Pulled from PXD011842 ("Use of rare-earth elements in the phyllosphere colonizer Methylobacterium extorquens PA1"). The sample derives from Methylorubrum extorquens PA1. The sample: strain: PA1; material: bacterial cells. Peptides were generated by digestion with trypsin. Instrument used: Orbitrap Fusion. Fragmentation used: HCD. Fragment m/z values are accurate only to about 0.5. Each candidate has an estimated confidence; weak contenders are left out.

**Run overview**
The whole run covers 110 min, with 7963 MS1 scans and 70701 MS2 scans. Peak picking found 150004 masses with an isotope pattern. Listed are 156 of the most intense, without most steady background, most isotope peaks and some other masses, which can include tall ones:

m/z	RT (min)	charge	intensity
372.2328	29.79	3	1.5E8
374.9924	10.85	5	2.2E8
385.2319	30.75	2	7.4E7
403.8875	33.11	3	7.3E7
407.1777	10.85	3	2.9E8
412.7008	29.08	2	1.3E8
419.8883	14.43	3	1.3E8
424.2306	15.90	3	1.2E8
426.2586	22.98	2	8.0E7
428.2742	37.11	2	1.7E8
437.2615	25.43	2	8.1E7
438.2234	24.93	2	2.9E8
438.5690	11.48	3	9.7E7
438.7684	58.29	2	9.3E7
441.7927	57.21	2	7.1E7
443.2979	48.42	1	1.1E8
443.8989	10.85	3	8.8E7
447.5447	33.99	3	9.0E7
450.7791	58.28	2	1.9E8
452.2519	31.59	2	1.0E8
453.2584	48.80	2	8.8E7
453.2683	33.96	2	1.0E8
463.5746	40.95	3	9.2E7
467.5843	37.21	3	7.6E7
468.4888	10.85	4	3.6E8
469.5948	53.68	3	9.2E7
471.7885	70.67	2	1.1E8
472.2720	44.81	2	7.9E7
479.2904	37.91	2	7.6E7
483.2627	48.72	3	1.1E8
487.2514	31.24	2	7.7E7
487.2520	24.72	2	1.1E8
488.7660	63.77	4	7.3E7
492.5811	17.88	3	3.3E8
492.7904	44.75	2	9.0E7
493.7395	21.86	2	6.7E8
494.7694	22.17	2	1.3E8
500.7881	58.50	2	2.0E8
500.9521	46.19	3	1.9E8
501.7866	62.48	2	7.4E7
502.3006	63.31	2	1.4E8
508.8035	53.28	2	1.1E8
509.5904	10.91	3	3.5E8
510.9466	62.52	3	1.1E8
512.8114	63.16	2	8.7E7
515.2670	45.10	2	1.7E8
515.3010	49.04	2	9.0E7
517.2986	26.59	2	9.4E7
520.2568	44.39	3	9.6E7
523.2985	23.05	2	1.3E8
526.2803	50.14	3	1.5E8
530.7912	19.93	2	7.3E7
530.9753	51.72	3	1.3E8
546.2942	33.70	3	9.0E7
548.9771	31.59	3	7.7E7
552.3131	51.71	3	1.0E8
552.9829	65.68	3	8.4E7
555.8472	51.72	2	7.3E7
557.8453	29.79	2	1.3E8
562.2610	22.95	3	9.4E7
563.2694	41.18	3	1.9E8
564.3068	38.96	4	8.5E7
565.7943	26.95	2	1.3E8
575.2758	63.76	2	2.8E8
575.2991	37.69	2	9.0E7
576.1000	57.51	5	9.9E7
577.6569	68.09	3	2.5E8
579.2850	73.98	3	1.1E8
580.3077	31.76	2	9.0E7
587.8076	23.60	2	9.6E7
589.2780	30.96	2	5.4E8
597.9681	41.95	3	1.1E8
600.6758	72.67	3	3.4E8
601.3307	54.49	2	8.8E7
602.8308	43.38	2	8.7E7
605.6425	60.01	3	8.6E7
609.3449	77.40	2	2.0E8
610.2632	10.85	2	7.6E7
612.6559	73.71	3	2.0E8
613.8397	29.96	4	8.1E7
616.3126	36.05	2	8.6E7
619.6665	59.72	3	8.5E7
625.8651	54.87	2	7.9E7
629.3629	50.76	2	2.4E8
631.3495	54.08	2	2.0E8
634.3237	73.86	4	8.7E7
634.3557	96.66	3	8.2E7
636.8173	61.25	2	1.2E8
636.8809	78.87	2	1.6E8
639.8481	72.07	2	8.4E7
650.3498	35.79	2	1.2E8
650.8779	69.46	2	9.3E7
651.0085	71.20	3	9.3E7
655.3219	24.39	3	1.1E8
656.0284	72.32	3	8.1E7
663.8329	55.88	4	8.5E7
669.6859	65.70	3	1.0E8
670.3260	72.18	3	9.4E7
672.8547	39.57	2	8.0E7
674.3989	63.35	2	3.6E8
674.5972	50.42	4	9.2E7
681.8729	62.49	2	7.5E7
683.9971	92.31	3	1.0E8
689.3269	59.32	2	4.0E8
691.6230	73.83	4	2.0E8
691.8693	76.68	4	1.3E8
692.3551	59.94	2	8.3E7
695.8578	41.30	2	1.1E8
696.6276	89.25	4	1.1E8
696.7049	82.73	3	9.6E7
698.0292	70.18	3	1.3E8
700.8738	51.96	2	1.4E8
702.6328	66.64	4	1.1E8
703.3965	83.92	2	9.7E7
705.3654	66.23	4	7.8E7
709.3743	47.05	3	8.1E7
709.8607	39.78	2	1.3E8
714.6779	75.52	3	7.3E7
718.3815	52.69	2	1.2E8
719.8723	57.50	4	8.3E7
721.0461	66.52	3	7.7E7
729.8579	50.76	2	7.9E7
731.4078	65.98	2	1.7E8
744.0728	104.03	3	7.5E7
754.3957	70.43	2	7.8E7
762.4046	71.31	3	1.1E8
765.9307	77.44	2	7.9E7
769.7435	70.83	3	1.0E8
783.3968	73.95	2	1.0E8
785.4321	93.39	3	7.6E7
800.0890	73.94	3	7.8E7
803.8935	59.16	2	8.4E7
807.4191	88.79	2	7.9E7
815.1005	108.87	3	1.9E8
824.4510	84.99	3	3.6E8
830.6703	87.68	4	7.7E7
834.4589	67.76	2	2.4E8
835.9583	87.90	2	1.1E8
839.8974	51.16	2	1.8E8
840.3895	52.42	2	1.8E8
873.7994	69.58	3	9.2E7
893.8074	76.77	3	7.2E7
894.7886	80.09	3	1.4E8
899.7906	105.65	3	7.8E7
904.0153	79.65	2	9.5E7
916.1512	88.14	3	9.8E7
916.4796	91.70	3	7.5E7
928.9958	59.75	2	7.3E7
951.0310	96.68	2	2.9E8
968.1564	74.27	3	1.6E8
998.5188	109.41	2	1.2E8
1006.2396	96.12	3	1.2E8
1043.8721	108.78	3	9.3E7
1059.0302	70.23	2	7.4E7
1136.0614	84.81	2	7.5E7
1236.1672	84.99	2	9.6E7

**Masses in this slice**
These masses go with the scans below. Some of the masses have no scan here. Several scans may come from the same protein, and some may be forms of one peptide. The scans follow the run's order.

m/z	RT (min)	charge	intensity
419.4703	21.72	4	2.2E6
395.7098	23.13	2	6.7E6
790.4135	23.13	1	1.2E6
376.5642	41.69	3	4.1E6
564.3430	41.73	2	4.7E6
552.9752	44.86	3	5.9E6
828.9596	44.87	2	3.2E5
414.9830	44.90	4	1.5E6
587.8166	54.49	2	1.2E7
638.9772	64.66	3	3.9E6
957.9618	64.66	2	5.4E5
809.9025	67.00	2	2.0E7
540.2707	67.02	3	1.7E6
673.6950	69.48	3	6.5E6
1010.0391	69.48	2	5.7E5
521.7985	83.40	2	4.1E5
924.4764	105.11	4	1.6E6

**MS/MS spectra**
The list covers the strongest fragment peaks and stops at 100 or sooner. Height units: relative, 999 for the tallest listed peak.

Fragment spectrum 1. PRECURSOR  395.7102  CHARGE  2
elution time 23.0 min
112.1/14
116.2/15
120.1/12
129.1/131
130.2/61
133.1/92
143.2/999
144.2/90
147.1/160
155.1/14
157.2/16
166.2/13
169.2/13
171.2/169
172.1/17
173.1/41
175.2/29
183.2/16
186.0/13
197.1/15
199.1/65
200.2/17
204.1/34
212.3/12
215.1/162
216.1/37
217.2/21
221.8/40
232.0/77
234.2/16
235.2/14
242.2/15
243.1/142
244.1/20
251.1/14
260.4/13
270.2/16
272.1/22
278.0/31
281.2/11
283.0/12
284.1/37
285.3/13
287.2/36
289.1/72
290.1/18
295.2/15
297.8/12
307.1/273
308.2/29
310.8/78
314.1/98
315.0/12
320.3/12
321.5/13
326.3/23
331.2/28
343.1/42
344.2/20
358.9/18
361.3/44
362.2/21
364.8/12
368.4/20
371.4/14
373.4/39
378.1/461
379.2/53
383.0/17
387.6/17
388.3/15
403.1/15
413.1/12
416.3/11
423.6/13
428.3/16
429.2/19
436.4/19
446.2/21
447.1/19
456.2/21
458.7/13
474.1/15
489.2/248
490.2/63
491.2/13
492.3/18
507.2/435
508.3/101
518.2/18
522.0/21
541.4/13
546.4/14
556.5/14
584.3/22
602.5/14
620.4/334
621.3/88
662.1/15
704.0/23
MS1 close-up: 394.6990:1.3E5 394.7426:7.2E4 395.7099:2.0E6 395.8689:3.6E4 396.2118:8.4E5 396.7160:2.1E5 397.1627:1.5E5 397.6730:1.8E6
Best match: GLIEAC[+57.0215]K (secure)
Fragment matches:
m/z 147.1: y1
m/z 307.1: y2
m/z 378.1: y3
m/z 507.2: y4
m/z 620.4: y5
m/z 171.2: b2
m/z 129.1: y1-18
m/z 289.1: y2-18
m/z 489.2: y4-18
m/z 143.2: a2
m/z 456.2: a5
m/z 379.2: y3 iso1
m/z 508.3: y4 iso1
m/z 621.3: y5 iso1

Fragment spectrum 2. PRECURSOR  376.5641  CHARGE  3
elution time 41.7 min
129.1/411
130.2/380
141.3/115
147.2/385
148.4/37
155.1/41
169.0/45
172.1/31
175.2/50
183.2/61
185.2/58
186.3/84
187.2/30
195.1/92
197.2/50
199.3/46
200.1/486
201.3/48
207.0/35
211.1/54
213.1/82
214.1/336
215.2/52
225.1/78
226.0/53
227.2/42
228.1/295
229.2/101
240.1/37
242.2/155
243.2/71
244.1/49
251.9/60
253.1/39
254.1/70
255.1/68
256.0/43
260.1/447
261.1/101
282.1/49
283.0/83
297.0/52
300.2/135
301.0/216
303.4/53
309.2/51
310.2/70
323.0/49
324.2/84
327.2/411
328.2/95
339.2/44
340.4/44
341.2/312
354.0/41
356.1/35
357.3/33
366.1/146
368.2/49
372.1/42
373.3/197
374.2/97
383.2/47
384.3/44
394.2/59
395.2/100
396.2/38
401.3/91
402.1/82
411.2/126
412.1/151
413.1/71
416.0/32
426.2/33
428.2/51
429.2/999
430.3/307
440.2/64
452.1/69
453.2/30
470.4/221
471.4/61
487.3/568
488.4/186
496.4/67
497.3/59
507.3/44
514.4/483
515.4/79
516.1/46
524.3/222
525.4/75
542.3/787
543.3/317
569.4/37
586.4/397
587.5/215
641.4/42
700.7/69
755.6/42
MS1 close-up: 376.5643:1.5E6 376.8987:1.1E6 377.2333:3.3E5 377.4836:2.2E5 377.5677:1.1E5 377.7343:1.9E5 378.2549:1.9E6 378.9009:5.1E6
Best match: KGGGEIVNLLK (secure)
Fragment matches:
m/z 147.2: y1
m/z 260.1: y2
m/z 373.3: y3
m/z 487.3: y4
m/z 586.4: y5
m/z 186.3: b2
m/z 300.2: b4
m/z 429.2: b5
m/z 542.3: b6
m/z 641.4: b7
m/z 129.1: y1-18
m/z 242.2: y2-18
m/z 411.2: b5-18
m/z 524.3: b6-18
m/z 430.3: b5 iso1
m/z 488.4: y4 iso1
m/z 525.4: b6-18 iso1
m/z 543.3: b6 iso1

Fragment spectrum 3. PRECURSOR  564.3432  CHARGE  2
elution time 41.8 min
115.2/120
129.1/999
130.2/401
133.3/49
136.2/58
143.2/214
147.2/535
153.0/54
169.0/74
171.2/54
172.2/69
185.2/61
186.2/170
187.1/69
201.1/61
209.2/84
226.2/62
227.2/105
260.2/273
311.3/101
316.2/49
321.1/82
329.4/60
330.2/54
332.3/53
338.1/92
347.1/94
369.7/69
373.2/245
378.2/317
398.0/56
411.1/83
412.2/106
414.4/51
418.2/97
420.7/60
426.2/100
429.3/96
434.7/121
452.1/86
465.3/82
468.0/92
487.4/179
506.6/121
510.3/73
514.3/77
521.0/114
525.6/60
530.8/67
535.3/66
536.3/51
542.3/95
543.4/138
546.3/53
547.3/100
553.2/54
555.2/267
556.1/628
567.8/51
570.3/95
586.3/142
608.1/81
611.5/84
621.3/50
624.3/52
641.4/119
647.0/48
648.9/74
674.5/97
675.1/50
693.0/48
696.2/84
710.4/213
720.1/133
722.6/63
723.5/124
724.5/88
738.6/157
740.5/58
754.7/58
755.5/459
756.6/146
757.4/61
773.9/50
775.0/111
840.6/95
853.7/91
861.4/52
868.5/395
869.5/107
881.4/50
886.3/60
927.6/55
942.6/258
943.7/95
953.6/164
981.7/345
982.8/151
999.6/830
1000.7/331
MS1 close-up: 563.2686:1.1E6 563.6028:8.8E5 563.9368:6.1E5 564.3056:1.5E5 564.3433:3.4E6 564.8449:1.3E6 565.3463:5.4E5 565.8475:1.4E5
Same neutral mass as scan 2, in a different charge state and at about the same time. Shared peaks include that scan's b5, b6, b7, y1, y2, y3, y4 and y5.
Best match: KGGGEIVNLLK (secure)
Fragment matches:
m/z 147.2: y1
m/z 260.2: y2
m/z 373.2: y3
m/z 487.4: y4
m/z 586.3: y5
m/z 942.6: y9
m/z 999.6: y10
m/z 186.2: b2
m/z 429.3: b5
m/z 542.3: b6
m/z 641.4: b7
m/z 755.5: b8
m/z 378.2: b8(2+)
m/z 868.5: b9
m/z 981.7: b10
m/z 129.1: y1-18
m/z 226.2: b3-17
m/z 412.2: b5-17
m/z 555.2: precursor-18(2+)
m/z 756.6: b8 iso1
m/z 869.5: b9 iso1
m/z 943.7: y9 iso1
m/z 982.8: b10 iso1
m/z 1000.7: y10 iso1

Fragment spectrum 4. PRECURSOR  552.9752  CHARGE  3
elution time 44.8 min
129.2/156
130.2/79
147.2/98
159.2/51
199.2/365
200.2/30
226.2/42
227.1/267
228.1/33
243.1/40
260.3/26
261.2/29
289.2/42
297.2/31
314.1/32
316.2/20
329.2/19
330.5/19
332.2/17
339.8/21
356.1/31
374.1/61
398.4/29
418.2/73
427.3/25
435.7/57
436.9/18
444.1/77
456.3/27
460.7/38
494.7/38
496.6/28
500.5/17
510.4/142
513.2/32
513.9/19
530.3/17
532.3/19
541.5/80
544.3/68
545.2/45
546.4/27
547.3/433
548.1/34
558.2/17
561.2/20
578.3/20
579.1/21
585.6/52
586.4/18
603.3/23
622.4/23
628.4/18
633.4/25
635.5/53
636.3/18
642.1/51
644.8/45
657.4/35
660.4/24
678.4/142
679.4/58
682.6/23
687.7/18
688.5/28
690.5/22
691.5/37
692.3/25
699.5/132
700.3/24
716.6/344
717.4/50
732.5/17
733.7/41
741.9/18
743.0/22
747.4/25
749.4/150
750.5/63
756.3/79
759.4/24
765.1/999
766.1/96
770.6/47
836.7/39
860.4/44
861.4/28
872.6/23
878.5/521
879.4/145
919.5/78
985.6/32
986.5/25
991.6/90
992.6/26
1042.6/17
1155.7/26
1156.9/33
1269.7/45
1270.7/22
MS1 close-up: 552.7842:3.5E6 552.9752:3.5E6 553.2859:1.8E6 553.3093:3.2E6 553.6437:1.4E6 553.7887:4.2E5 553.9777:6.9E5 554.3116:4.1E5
Best match: KPGMSRDDLIGINLK (secure)
Fragment matches:
m/z 147.2: y1
m/z 260.3: y2
m/z 374.1: y3
m/z 544.3: y5
m/z 622.4: y11(2+)
m/z 716.6: y13(2+)
m/z 765.1: y14(2+)
m/z 510.4: y14(3+)
m/z 226.2: b2
m/z 444.1: b8(2+)
m/z 699.5: b13(2+)
m/z 129.2: y1-18
m/z 547.3: precursor-18(3+)

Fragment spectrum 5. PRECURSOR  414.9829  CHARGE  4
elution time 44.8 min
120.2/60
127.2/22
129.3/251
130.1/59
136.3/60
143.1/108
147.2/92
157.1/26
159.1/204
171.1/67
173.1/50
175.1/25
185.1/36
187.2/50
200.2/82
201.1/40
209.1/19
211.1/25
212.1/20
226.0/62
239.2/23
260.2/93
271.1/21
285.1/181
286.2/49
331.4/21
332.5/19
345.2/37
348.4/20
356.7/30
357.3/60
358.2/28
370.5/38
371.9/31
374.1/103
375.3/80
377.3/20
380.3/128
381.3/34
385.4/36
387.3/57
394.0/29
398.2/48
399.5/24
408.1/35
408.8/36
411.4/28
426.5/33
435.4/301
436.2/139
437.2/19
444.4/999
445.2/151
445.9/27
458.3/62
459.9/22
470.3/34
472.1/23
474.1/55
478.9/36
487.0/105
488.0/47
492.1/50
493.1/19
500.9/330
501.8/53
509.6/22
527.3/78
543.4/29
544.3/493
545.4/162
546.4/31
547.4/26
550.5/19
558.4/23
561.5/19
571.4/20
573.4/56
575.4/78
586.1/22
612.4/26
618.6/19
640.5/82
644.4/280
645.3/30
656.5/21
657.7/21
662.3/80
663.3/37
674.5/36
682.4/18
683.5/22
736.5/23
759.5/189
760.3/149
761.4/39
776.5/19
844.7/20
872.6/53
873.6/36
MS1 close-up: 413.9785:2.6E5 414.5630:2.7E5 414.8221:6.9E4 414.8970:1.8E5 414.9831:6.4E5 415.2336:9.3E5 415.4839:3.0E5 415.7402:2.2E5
Same neutral mass as scan 4, at another charge and at about the same time. Recurring here: that scan's b2, b8(2+), y1, y2, y3 and y5.
Best match: KPGMSRDDLIGINLK (secure)
Fragment matches:
m/z 147.2: y1
m/z 260.2: y2
m/z 374.1: y3
m/z 544.3: y5
m/z 226.0: b2
m/z 444.4: b8(2+)
m/z 435.4: b8-18(2+)
m/z 500.9: y9(2+) or b9(2+)
m/z 640.5: y6-17 or b6-17
m/z 545.4: y5 iso1

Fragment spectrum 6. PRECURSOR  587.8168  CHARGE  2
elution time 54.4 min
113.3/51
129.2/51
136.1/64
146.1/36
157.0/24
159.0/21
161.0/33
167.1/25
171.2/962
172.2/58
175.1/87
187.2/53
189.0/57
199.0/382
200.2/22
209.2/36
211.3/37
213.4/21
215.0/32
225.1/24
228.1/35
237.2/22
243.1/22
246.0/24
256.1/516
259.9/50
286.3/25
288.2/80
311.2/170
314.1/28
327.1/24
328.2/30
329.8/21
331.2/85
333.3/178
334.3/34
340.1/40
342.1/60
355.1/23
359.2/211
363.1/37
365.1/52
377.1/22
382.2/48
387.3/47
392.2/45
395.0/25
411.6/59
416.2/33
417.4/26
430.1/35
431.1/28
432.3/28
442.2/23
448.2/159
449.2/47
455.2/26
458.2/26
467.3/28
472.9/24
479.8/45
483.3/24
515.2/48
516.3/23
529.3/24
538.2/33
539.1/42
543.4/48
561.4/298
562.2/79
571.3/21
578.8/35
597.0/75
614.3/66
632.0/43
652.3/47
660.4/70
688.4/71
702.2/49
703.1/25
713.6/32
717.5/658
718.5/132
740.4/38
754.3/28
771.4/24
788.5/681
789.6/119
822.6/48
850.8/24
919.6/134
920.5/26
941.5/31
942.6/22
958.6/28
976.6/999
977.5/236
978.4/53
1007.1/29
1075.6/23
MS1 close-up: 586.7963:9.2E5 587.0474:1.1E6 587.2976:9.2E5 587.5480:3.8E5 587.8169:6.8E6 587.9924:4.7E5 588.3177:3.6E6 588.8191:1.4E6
Best match: VVGMAGVLDSAR (secure)
Fragment matches:
m/z 175.1: y1
m/z 333.3: y3
m/z 448.2: y4
m/z 561.4: y5
m/z 660.4: y6
m/z 331.2: y6(2+)
m/z 717.5: y7
m/z 788.5: y8
m/z 919.6: y9
m/z 976.6: y10
m/z 1075.6: y11
m/z 199.0: b2
m/z 256.1: b3
m/z 387.3: b4
m/z 515.2: b6
m/z 614.3: b7
m/z 958.6: y10-18
m/z 171.2: a2
m/z 359.2: y7(2+) or a4
m/z 449.2: y4 iso1
m/z 516.3: b6 iso1
m/z 562.2: y5 iso1
m/z 718.5: y7 iso1
m/z 789.6: y8 iso1
m/z 920.5: y9 iso1
m/z 977.5: y10 iso1

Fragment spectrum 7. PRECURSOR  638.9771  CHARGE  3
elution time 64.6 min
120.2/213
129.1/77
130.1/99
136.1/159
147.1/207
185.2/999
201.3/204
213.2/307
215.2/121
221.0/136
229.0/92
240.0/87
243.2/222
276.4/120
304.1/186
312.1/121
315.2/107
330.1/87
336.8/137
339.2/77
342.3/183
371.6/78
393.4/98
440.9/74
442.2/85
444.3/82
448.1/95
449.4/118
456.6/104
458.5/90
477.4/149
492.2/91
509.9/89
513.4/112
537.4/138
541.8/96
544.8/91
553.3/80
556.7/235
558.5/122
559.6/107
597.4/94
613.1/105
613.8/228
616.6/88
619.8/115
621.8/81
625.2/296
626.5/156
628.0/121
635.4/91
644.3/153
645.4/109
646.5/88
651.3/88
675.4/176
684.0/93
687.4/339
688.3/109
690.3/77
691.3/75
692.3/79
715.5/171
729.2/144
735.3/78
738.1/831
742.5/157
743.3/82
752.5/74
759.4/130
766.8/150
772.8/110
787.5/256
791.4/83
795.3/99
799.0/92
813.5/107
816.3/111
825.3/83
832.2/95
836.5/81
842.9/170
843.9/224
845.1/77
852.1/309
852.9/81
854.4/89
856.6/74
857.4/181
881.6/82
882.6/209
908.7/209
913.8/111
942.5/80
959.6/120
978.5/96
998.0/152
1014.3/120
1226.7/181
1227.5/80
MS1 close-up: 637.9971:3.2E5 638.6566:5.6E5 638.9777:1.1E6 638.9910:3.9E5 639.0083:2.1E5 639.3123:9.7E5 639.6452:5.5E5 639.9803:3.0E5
Best match: VLEVTFNDDEKAMFEK (secure)
Fragment matches:
m/z 147.1: y1
m/z 625.2: y5
m/z 882.6: y7
m/z 371.6: y9(3+)
m/z 1226.7: y10
m/z 613.8: y10(2+)
m/z 687.4: y11(2+)
m/z 738.1: y12(2+)
m/z 787.5: y13(2+)
m/z 852.1: y14(2+)
m/z 908.7: y15(2+)
m/z 213.2: b2
m/z 342.3: b3
m/z 129.1: y1-18
m/z 735.3: y6-18
m/z 185.2: a2
m/z 120.2: F immonium
m/z 1227.5: y10 iso1

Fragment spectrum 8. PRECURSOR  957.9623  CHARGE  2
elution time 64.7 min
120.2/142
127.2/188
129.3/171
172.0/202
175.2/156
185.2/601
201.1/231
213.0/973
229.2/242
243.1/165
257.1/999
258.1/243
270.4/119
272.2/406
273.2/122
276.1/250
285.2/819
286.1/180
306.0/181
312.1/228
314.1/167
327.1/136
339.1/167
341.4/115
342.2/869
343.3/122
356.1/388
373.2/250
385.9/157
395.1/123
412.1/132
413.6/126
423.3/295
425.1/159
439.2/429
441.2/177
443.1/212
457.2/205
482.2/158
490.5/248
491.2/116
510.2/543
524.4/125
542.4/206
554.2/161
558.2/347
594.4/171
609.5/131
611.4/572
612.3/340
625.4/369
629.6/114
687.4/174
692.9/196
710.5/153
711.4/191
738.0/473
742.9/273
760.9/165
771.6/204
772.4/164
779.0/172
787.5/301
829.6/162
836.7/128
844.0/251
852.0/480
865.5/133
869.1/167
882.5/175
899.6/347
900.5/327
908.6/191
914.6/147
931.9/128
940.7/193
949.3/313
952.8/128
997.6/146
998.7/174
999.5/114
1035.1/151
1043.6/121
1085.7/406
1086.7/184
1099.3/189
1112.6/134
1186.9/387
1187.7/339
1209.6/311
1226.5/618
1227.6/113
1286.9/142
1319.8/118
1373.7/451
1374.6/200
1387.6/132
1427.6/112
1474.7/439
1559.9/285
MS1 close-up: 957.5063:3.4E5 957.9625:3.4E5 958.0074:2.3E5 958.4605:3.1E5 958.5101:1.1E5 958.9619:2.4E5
The same neutral mass as scan 7, in a different charge state and at about the same time. Shared peaks include that scan's y5, y7, y10, y11(2+), y12(2+), y13(2+), y14(2+) and y15(2+).
Best match: VLEVTFNDDEKAMFEK (secure)
Fragment matches:
m/z 276.1: y2
m/z 554.2: y4
m/z 625.4: y5
m/z 882.5: y7
m/z 1112.6: y9
m/z 1226.5: y10
m/z 1373.7: y11
m/z 687.4: y11(2+)
m/z 1474.7: y12
m/z 738.0: y12(2+)
m/z 787.5: y13(2+)
m/z 852.0: y14(2+)
m/z 908.6: y15(2+)
m/z 213.0: b2
m/z 342.2: b3
m/z 441.2: b4
m/z 542.4: b5
m/z 524.4: b5-18
m/z 185.2: a2
m/z 423.3: b4-18 or y3
m/z 949.3: precursor-18(2+)
m/z 1227.6: y10 iso1
m/z 1374.6: y11 iso1

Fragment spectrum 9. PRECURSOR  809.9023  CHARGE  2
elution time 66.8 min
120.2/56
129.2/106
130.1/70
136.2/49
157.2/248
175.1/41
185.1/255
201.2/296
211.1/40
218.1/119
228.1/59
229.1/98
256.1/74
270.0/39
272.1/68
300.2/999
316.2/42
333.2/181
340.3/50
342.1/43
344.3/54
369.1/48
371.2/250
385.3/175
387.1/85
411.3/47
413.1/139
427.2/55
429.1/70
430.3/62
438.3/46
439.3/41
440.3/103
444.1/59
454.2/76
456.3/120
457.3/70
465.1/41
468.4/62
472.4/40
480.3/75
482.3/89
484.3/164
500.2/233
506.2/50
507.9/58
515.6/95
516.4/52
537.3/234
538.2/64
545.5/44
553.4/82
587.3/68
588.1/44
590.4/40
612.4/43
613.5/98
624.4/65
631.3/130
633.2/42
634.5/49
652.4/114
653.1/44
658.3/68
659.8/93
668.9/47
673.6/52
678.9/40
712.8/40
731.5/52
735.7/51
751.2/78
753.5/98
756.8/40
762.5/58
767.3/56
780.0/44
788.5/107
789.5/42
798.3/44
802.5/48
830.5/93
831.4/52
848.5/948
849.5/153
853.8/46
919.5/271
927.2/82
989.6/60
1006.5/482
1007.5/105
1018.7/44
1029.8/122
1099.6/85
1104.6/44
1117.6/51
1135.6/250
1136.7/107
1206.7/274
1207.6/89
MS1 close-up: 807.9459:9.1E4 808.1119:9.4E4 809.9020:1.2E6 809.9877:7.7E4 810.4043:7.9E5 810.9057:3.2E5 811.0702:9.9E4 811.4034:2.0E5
Best match: ALDIAESAPVDGFDAK (secure)
Fragment matches:
m/z 218.1: y2
m/z 333.2: y3
m/z 480.3: y4
m/z 537.3: y5
m/z 652.4: y6
m/z 751.2: y7
m/z 848.5: y8
m/z 919.5: y9
m/z 1006.5: y10
m/z 1135.6: y11
m/z 1206.7: y12
m/z 185.1: b2
m/z 300.2: b3
m/z 413.1: b4
m/z 484.3: b5
m/z 613.5: b6
m/z 129.2: y1-18
m/z 201.2: y2-17
m/z 316.2: y3-17
m/z 830.5: y8-18
m/z 1117.6: y11-18
m/z 753.5: b8-18
m/z 157.2: a2
m/z 272.1: a3
m/z 385.3: a4
m/z 456.3: a5
m/z 120.2: F immonium
m/z 538.2: y5 iso1
m/z 849.5: y8 iso1
m/z 1007.5: y10 iso1
m/z 1136.7: y11 iso1
m/z 1207.6: y12 iso1

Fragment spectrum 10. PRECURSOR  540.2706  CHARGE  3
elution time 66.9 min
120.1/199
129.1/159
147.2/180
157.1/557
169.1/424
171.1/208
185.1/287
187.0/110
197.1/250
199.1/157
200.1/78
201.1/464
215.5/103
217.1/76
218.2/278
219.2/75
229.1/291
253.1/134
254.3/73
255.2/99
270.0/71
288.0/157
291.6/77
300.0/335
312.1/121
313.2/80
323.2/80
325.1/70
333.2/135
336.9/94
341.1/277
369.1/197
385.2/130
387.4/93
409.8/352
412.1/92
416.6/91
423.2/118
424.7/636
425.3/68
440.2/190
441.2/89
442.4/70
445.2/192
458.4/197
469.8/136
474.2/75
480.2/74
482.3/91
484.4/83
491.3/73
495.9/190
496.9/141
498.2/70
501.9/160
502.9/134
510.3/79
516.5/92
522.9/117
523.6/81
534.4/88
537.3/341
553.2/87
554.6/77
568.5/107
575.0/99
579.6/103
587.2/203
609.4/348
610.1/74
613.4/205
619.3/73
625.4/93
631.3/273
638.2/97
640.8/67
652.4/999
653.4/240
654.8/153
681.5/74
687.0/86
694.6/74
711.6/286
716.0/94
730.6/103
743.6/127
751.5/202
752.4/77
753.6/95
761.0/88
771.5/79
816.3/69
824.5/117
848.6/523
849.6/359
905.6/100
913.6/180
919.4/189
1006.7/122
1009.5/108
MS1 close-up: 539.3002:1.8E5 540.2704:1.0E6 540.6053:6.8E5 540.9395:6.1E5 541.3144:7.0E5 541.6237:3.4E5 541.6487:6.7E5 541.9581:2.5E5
The same neutral mass as scan 9, in a different charge state and at about the same time. The peaks in common include scan 9's y3, y4, y5, y6, y7, y8, y9 and y10.
Best match: ALDIAESAPVDGFDAK (secure)
Fragment matches:
m/z 147.2: y1
m/z 218.2: y2
m/z 333.2: y3
m/z 480.2: y4
m/z 537.3: y5
m/z 652.4: y6
m/z 751.5: y7
m/z 848.6: y8
m/z 424.7: y8(2+)
m/z 919.4: y9
m/z 1006.7: y10
m/z 568.5: y11(2+)
m/z 185.1: b2
m/z 300.0: b3
m/z 613.4: b6
m/z 771.5: b8
m/z 157.1: a2
m/z 484.4: b5 or b10(2+)
m/z 120.1: F immonium
m/z 653.4: y6 iso1
m/z 752.4: y7 iso1
m/z 849.6: y8 iso1

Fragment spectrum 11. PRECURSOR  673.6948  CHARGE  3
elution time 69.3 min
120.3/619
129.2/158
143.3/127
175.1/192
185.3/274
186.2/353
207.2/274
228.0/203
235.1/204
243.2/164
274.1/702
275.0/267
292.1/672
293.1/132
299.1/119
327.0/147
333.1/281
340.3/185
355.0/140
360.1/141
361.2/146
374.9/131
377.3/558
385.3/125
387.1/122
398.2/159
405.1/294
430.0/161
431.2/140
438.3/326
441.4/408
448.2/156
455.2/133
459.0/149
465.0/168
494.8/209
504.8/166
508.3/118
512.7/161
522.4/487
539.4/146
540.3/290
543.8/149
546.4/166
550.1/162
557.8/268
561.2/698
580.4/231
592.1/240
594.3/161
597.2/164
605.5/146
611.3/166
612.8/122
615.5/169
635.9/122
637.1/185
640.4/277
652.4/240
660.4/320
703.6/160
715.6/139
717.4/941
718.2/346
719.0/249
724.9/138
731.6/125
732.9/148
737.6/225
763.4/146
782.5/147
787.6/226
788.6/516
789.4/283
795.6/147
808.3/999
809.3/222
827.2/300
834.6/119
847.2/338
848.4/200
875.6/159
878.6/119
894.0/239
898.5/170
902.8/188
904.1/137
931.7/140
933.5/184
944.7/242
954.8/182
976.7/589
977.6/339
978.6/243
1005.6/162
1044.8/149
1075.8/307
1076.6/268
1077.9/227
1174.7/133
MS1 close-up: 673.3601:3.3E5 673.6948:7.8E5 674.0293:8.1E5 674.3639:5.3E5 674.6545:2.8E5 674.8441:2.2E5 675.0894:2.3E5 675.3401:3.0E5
Compared with scan 6, this peptide measures about 844.44 Da heavier. The peaks in common include scan 6's y1, y3, y4, y5, y6, y8, y10 and y11.
Best match: FSGLPTNKVVGMAGVLDSAR (secure)
Fragment matches:
m/z 175.1: y1
m/z 333.1: y3
m/z 448.2: y4
m/z 561.2: y5
m/z 660.4: y6
m/z 788.6: y8
m/z 976.7: y10
m/z 1075.8: y11
m/z 1174.7: y12
m/z 808.3: y16(2+)
m/z 235.1: b2
m/z 292.1: b3
m/z 405.1: b4
m/z 522.4: b10(2+)
m/z 274.1: b3-18
m/z 717.4: y7 or b7
m/z 120.3: F immonium
m/z 977.6: y10 iso1

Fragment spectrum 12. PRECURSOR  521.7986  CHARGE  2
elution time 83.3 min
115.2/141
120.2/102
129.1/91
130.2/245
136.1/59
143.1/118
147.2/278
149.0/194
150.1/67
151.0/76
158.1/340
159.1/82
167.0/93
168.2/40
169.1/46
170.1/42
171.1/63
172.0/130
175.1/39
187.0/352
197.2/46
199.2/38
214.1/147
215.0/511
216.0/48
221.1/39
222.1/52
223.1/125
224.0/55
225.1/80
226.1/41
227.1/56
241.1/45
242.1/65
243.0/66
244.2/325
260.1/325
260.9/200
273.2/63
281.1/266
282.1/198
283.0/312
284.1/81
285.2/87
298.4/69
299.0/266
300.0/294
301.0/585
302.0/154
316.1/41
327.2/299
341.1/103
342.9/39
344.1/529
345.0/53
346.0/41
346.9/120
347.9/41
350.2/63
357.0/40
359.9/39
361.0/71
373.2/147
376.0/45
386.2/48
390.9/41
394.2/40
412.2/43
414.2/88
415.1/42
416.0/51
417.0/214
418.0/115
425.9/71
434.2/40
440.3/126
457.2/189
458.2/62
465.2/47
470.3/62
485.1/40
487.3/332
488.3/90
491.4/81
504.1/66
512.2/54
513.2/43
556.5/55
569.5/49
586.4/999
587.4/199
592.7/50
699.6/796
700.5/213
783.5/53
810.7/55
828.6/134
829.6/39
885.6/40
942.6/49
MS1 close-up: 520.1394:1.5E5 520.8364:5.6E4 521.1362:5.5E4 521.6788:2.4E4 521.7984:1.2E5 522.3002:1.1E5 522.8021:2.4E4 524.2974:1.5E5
Relative to scan 2, this peptide measures about 85.09 Da lighter. Shared peaks include scan 2's y1, y2, y3, y4 and y5. Moved by the same mass: scan 2's b4 to 215.0 (b3 here), b5 to 344.1 (b4 here), b6 to 457.2 (b5 here).
Best match: [+43.0058]-GGGEIVNLLK (probable)
Fragment matches:
m/z 147.2: y1
m/z 260.1: y2
m/z 373.2: y3
m/z 487.3: y4
m/z 586.4: y5
m/z 699.6: y6
m/z 828.6: y7
m/z 885.6: y8
m/z 942.6: y9
m/z 158.1: b2
m/z 215.0: b3
m/z 344.1: b4
m/z 457.2: b5
m/z 783.5: b8
m/z 129.1: y1-18
m/z 470.3: y4-17
m/z 197.2: b3-18
m/z 187.0: a3
m/z 316.1: a4
m/z 130.2: a2 or y1-17
m/z 458.2: b5 iso1
m/z 488.3: y4 iso1
m/z 587.4: y5 iso1
m/z 700.5: y6 iso1
m/z 829.6: y7 iso1

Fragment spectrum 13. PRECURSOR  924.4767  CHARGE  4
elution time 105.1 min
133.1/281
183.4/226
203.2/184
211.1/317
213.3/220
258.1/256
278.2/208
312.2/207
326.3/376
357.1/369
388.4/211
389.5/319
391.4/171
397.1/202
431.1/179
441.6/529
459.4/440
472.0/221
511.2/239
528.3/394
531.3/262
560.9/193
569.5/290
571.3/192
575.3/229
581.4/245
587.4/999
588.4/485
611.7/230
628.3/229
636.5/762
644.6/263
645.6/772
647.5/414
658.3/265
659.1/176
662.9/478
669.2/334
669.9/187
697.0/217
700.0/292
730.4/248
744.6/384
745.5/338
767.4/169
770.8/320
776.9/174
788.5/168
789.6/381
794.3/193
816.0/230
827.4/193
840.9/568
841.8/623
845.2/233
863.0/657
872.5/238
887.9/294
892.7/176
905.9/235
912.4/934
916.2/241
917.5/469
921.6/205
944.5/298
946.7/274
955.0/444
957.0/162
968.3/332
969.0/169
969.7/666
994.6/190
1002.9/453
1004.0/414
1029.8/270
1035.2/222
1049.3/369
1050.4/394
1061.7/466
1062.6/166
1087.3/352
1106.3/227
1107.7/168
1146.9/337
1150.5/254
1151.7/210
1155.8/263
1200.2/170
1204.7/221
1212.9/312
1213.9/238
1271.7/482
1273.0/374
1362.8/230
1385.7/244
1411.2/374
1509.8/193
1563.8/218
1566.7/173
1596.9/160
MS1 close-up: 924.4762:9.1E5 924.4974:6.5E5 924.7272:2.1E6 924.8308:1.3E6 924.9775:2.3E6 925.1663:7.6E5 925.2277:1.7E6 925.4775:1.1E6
Best match: VMEAVGAGIKEHAPDAFVIC[+57.0215]ITNPLDAMVWALQK (secure)
Fragment matches:
m/z 388.4: y3
m/z 459.4: y4
m/z 645.6: y5
m/z 744.6: y6
m/z 946.7: y8
m/z 1061.7: y9
m/z 1271.7: y11
m/z 636.5: y11(2+)
m/z 1385.7: y12
m/z 994.6: y26(3+)
m/z 431.1: b4
m/z 587.4: b6
m/z 658.3: b7
m/z 647.5: b13(2+)
m/z 912.4: b18(2+)
m/z 969.0: b19(2+)
m/z 1212.9: b23(2+)
m/z 917.5: b26(3+)
m/z 213.3: b2-18
m/z 1204.7: b12-18
m/z 1146.9: b22-18(2+)
m/z 203.2: a2
m/z 1362.8: a14
m/z 1155.8: b22(2+) or y32(3+)
m/z 588.4: b6 iso1
m/z 1062.6: y9 iso1

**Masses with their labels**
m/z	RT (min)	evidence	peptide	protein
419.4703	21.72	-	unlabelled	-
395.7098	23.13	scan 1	GLIEAC[+57.0215]K	mdh
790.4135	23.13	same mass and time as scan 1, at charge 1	GLIEAC[+57.0215]K	mdh
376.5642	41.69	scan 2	KGGGEIVNLLK	mdh
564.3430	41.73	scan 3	KGGGEIVNLLK	mdh
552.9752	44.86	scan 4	KPGMSRDDLIGINLK	mdh
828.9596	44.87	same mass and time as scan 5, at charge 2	KPGMSRDDLIGINLK	mdh
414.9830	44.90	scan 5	KPGMSRDDLIGINLK	mdh
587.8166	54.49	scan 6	VVGMAGVLDSAR	mdh
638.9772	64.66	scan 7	VLEVTFNDDEKAMFEK	mdh
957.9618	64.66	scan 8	VLEVTFNDDEKAMFEK	mdh
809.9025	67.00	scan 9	ALDIAESAPVDGFDAK	mdh
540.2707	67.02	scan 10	ALDIAESAPVDGFDAK	mdh
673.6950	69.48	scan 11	FSGLPTNKVVGMAGVLDSAR	mdh
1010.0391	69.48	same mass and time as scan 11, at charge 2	FSGLPTNKVVGMAGVLDSAR	mdh
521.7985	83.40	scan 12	[+43.0058]-GGGEIVNLLK	mdh
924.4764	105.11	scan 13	VMEAVGAGIKEHAPDAFVIC[+57.0215]ITNPLDAMVWALQK	mdh

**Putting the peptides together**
- Scans 1, 2, 3, 4, 5, 6, 7, 8, 9, 10, 11, 12 and 13: 9 peptides of Malate dehydrogenase (mdh, A9W386, Methylorubrum extorquens). These scans cover residues 44-59, 84-152, 217-227, 285-300 and 307-313 of its 320 residues.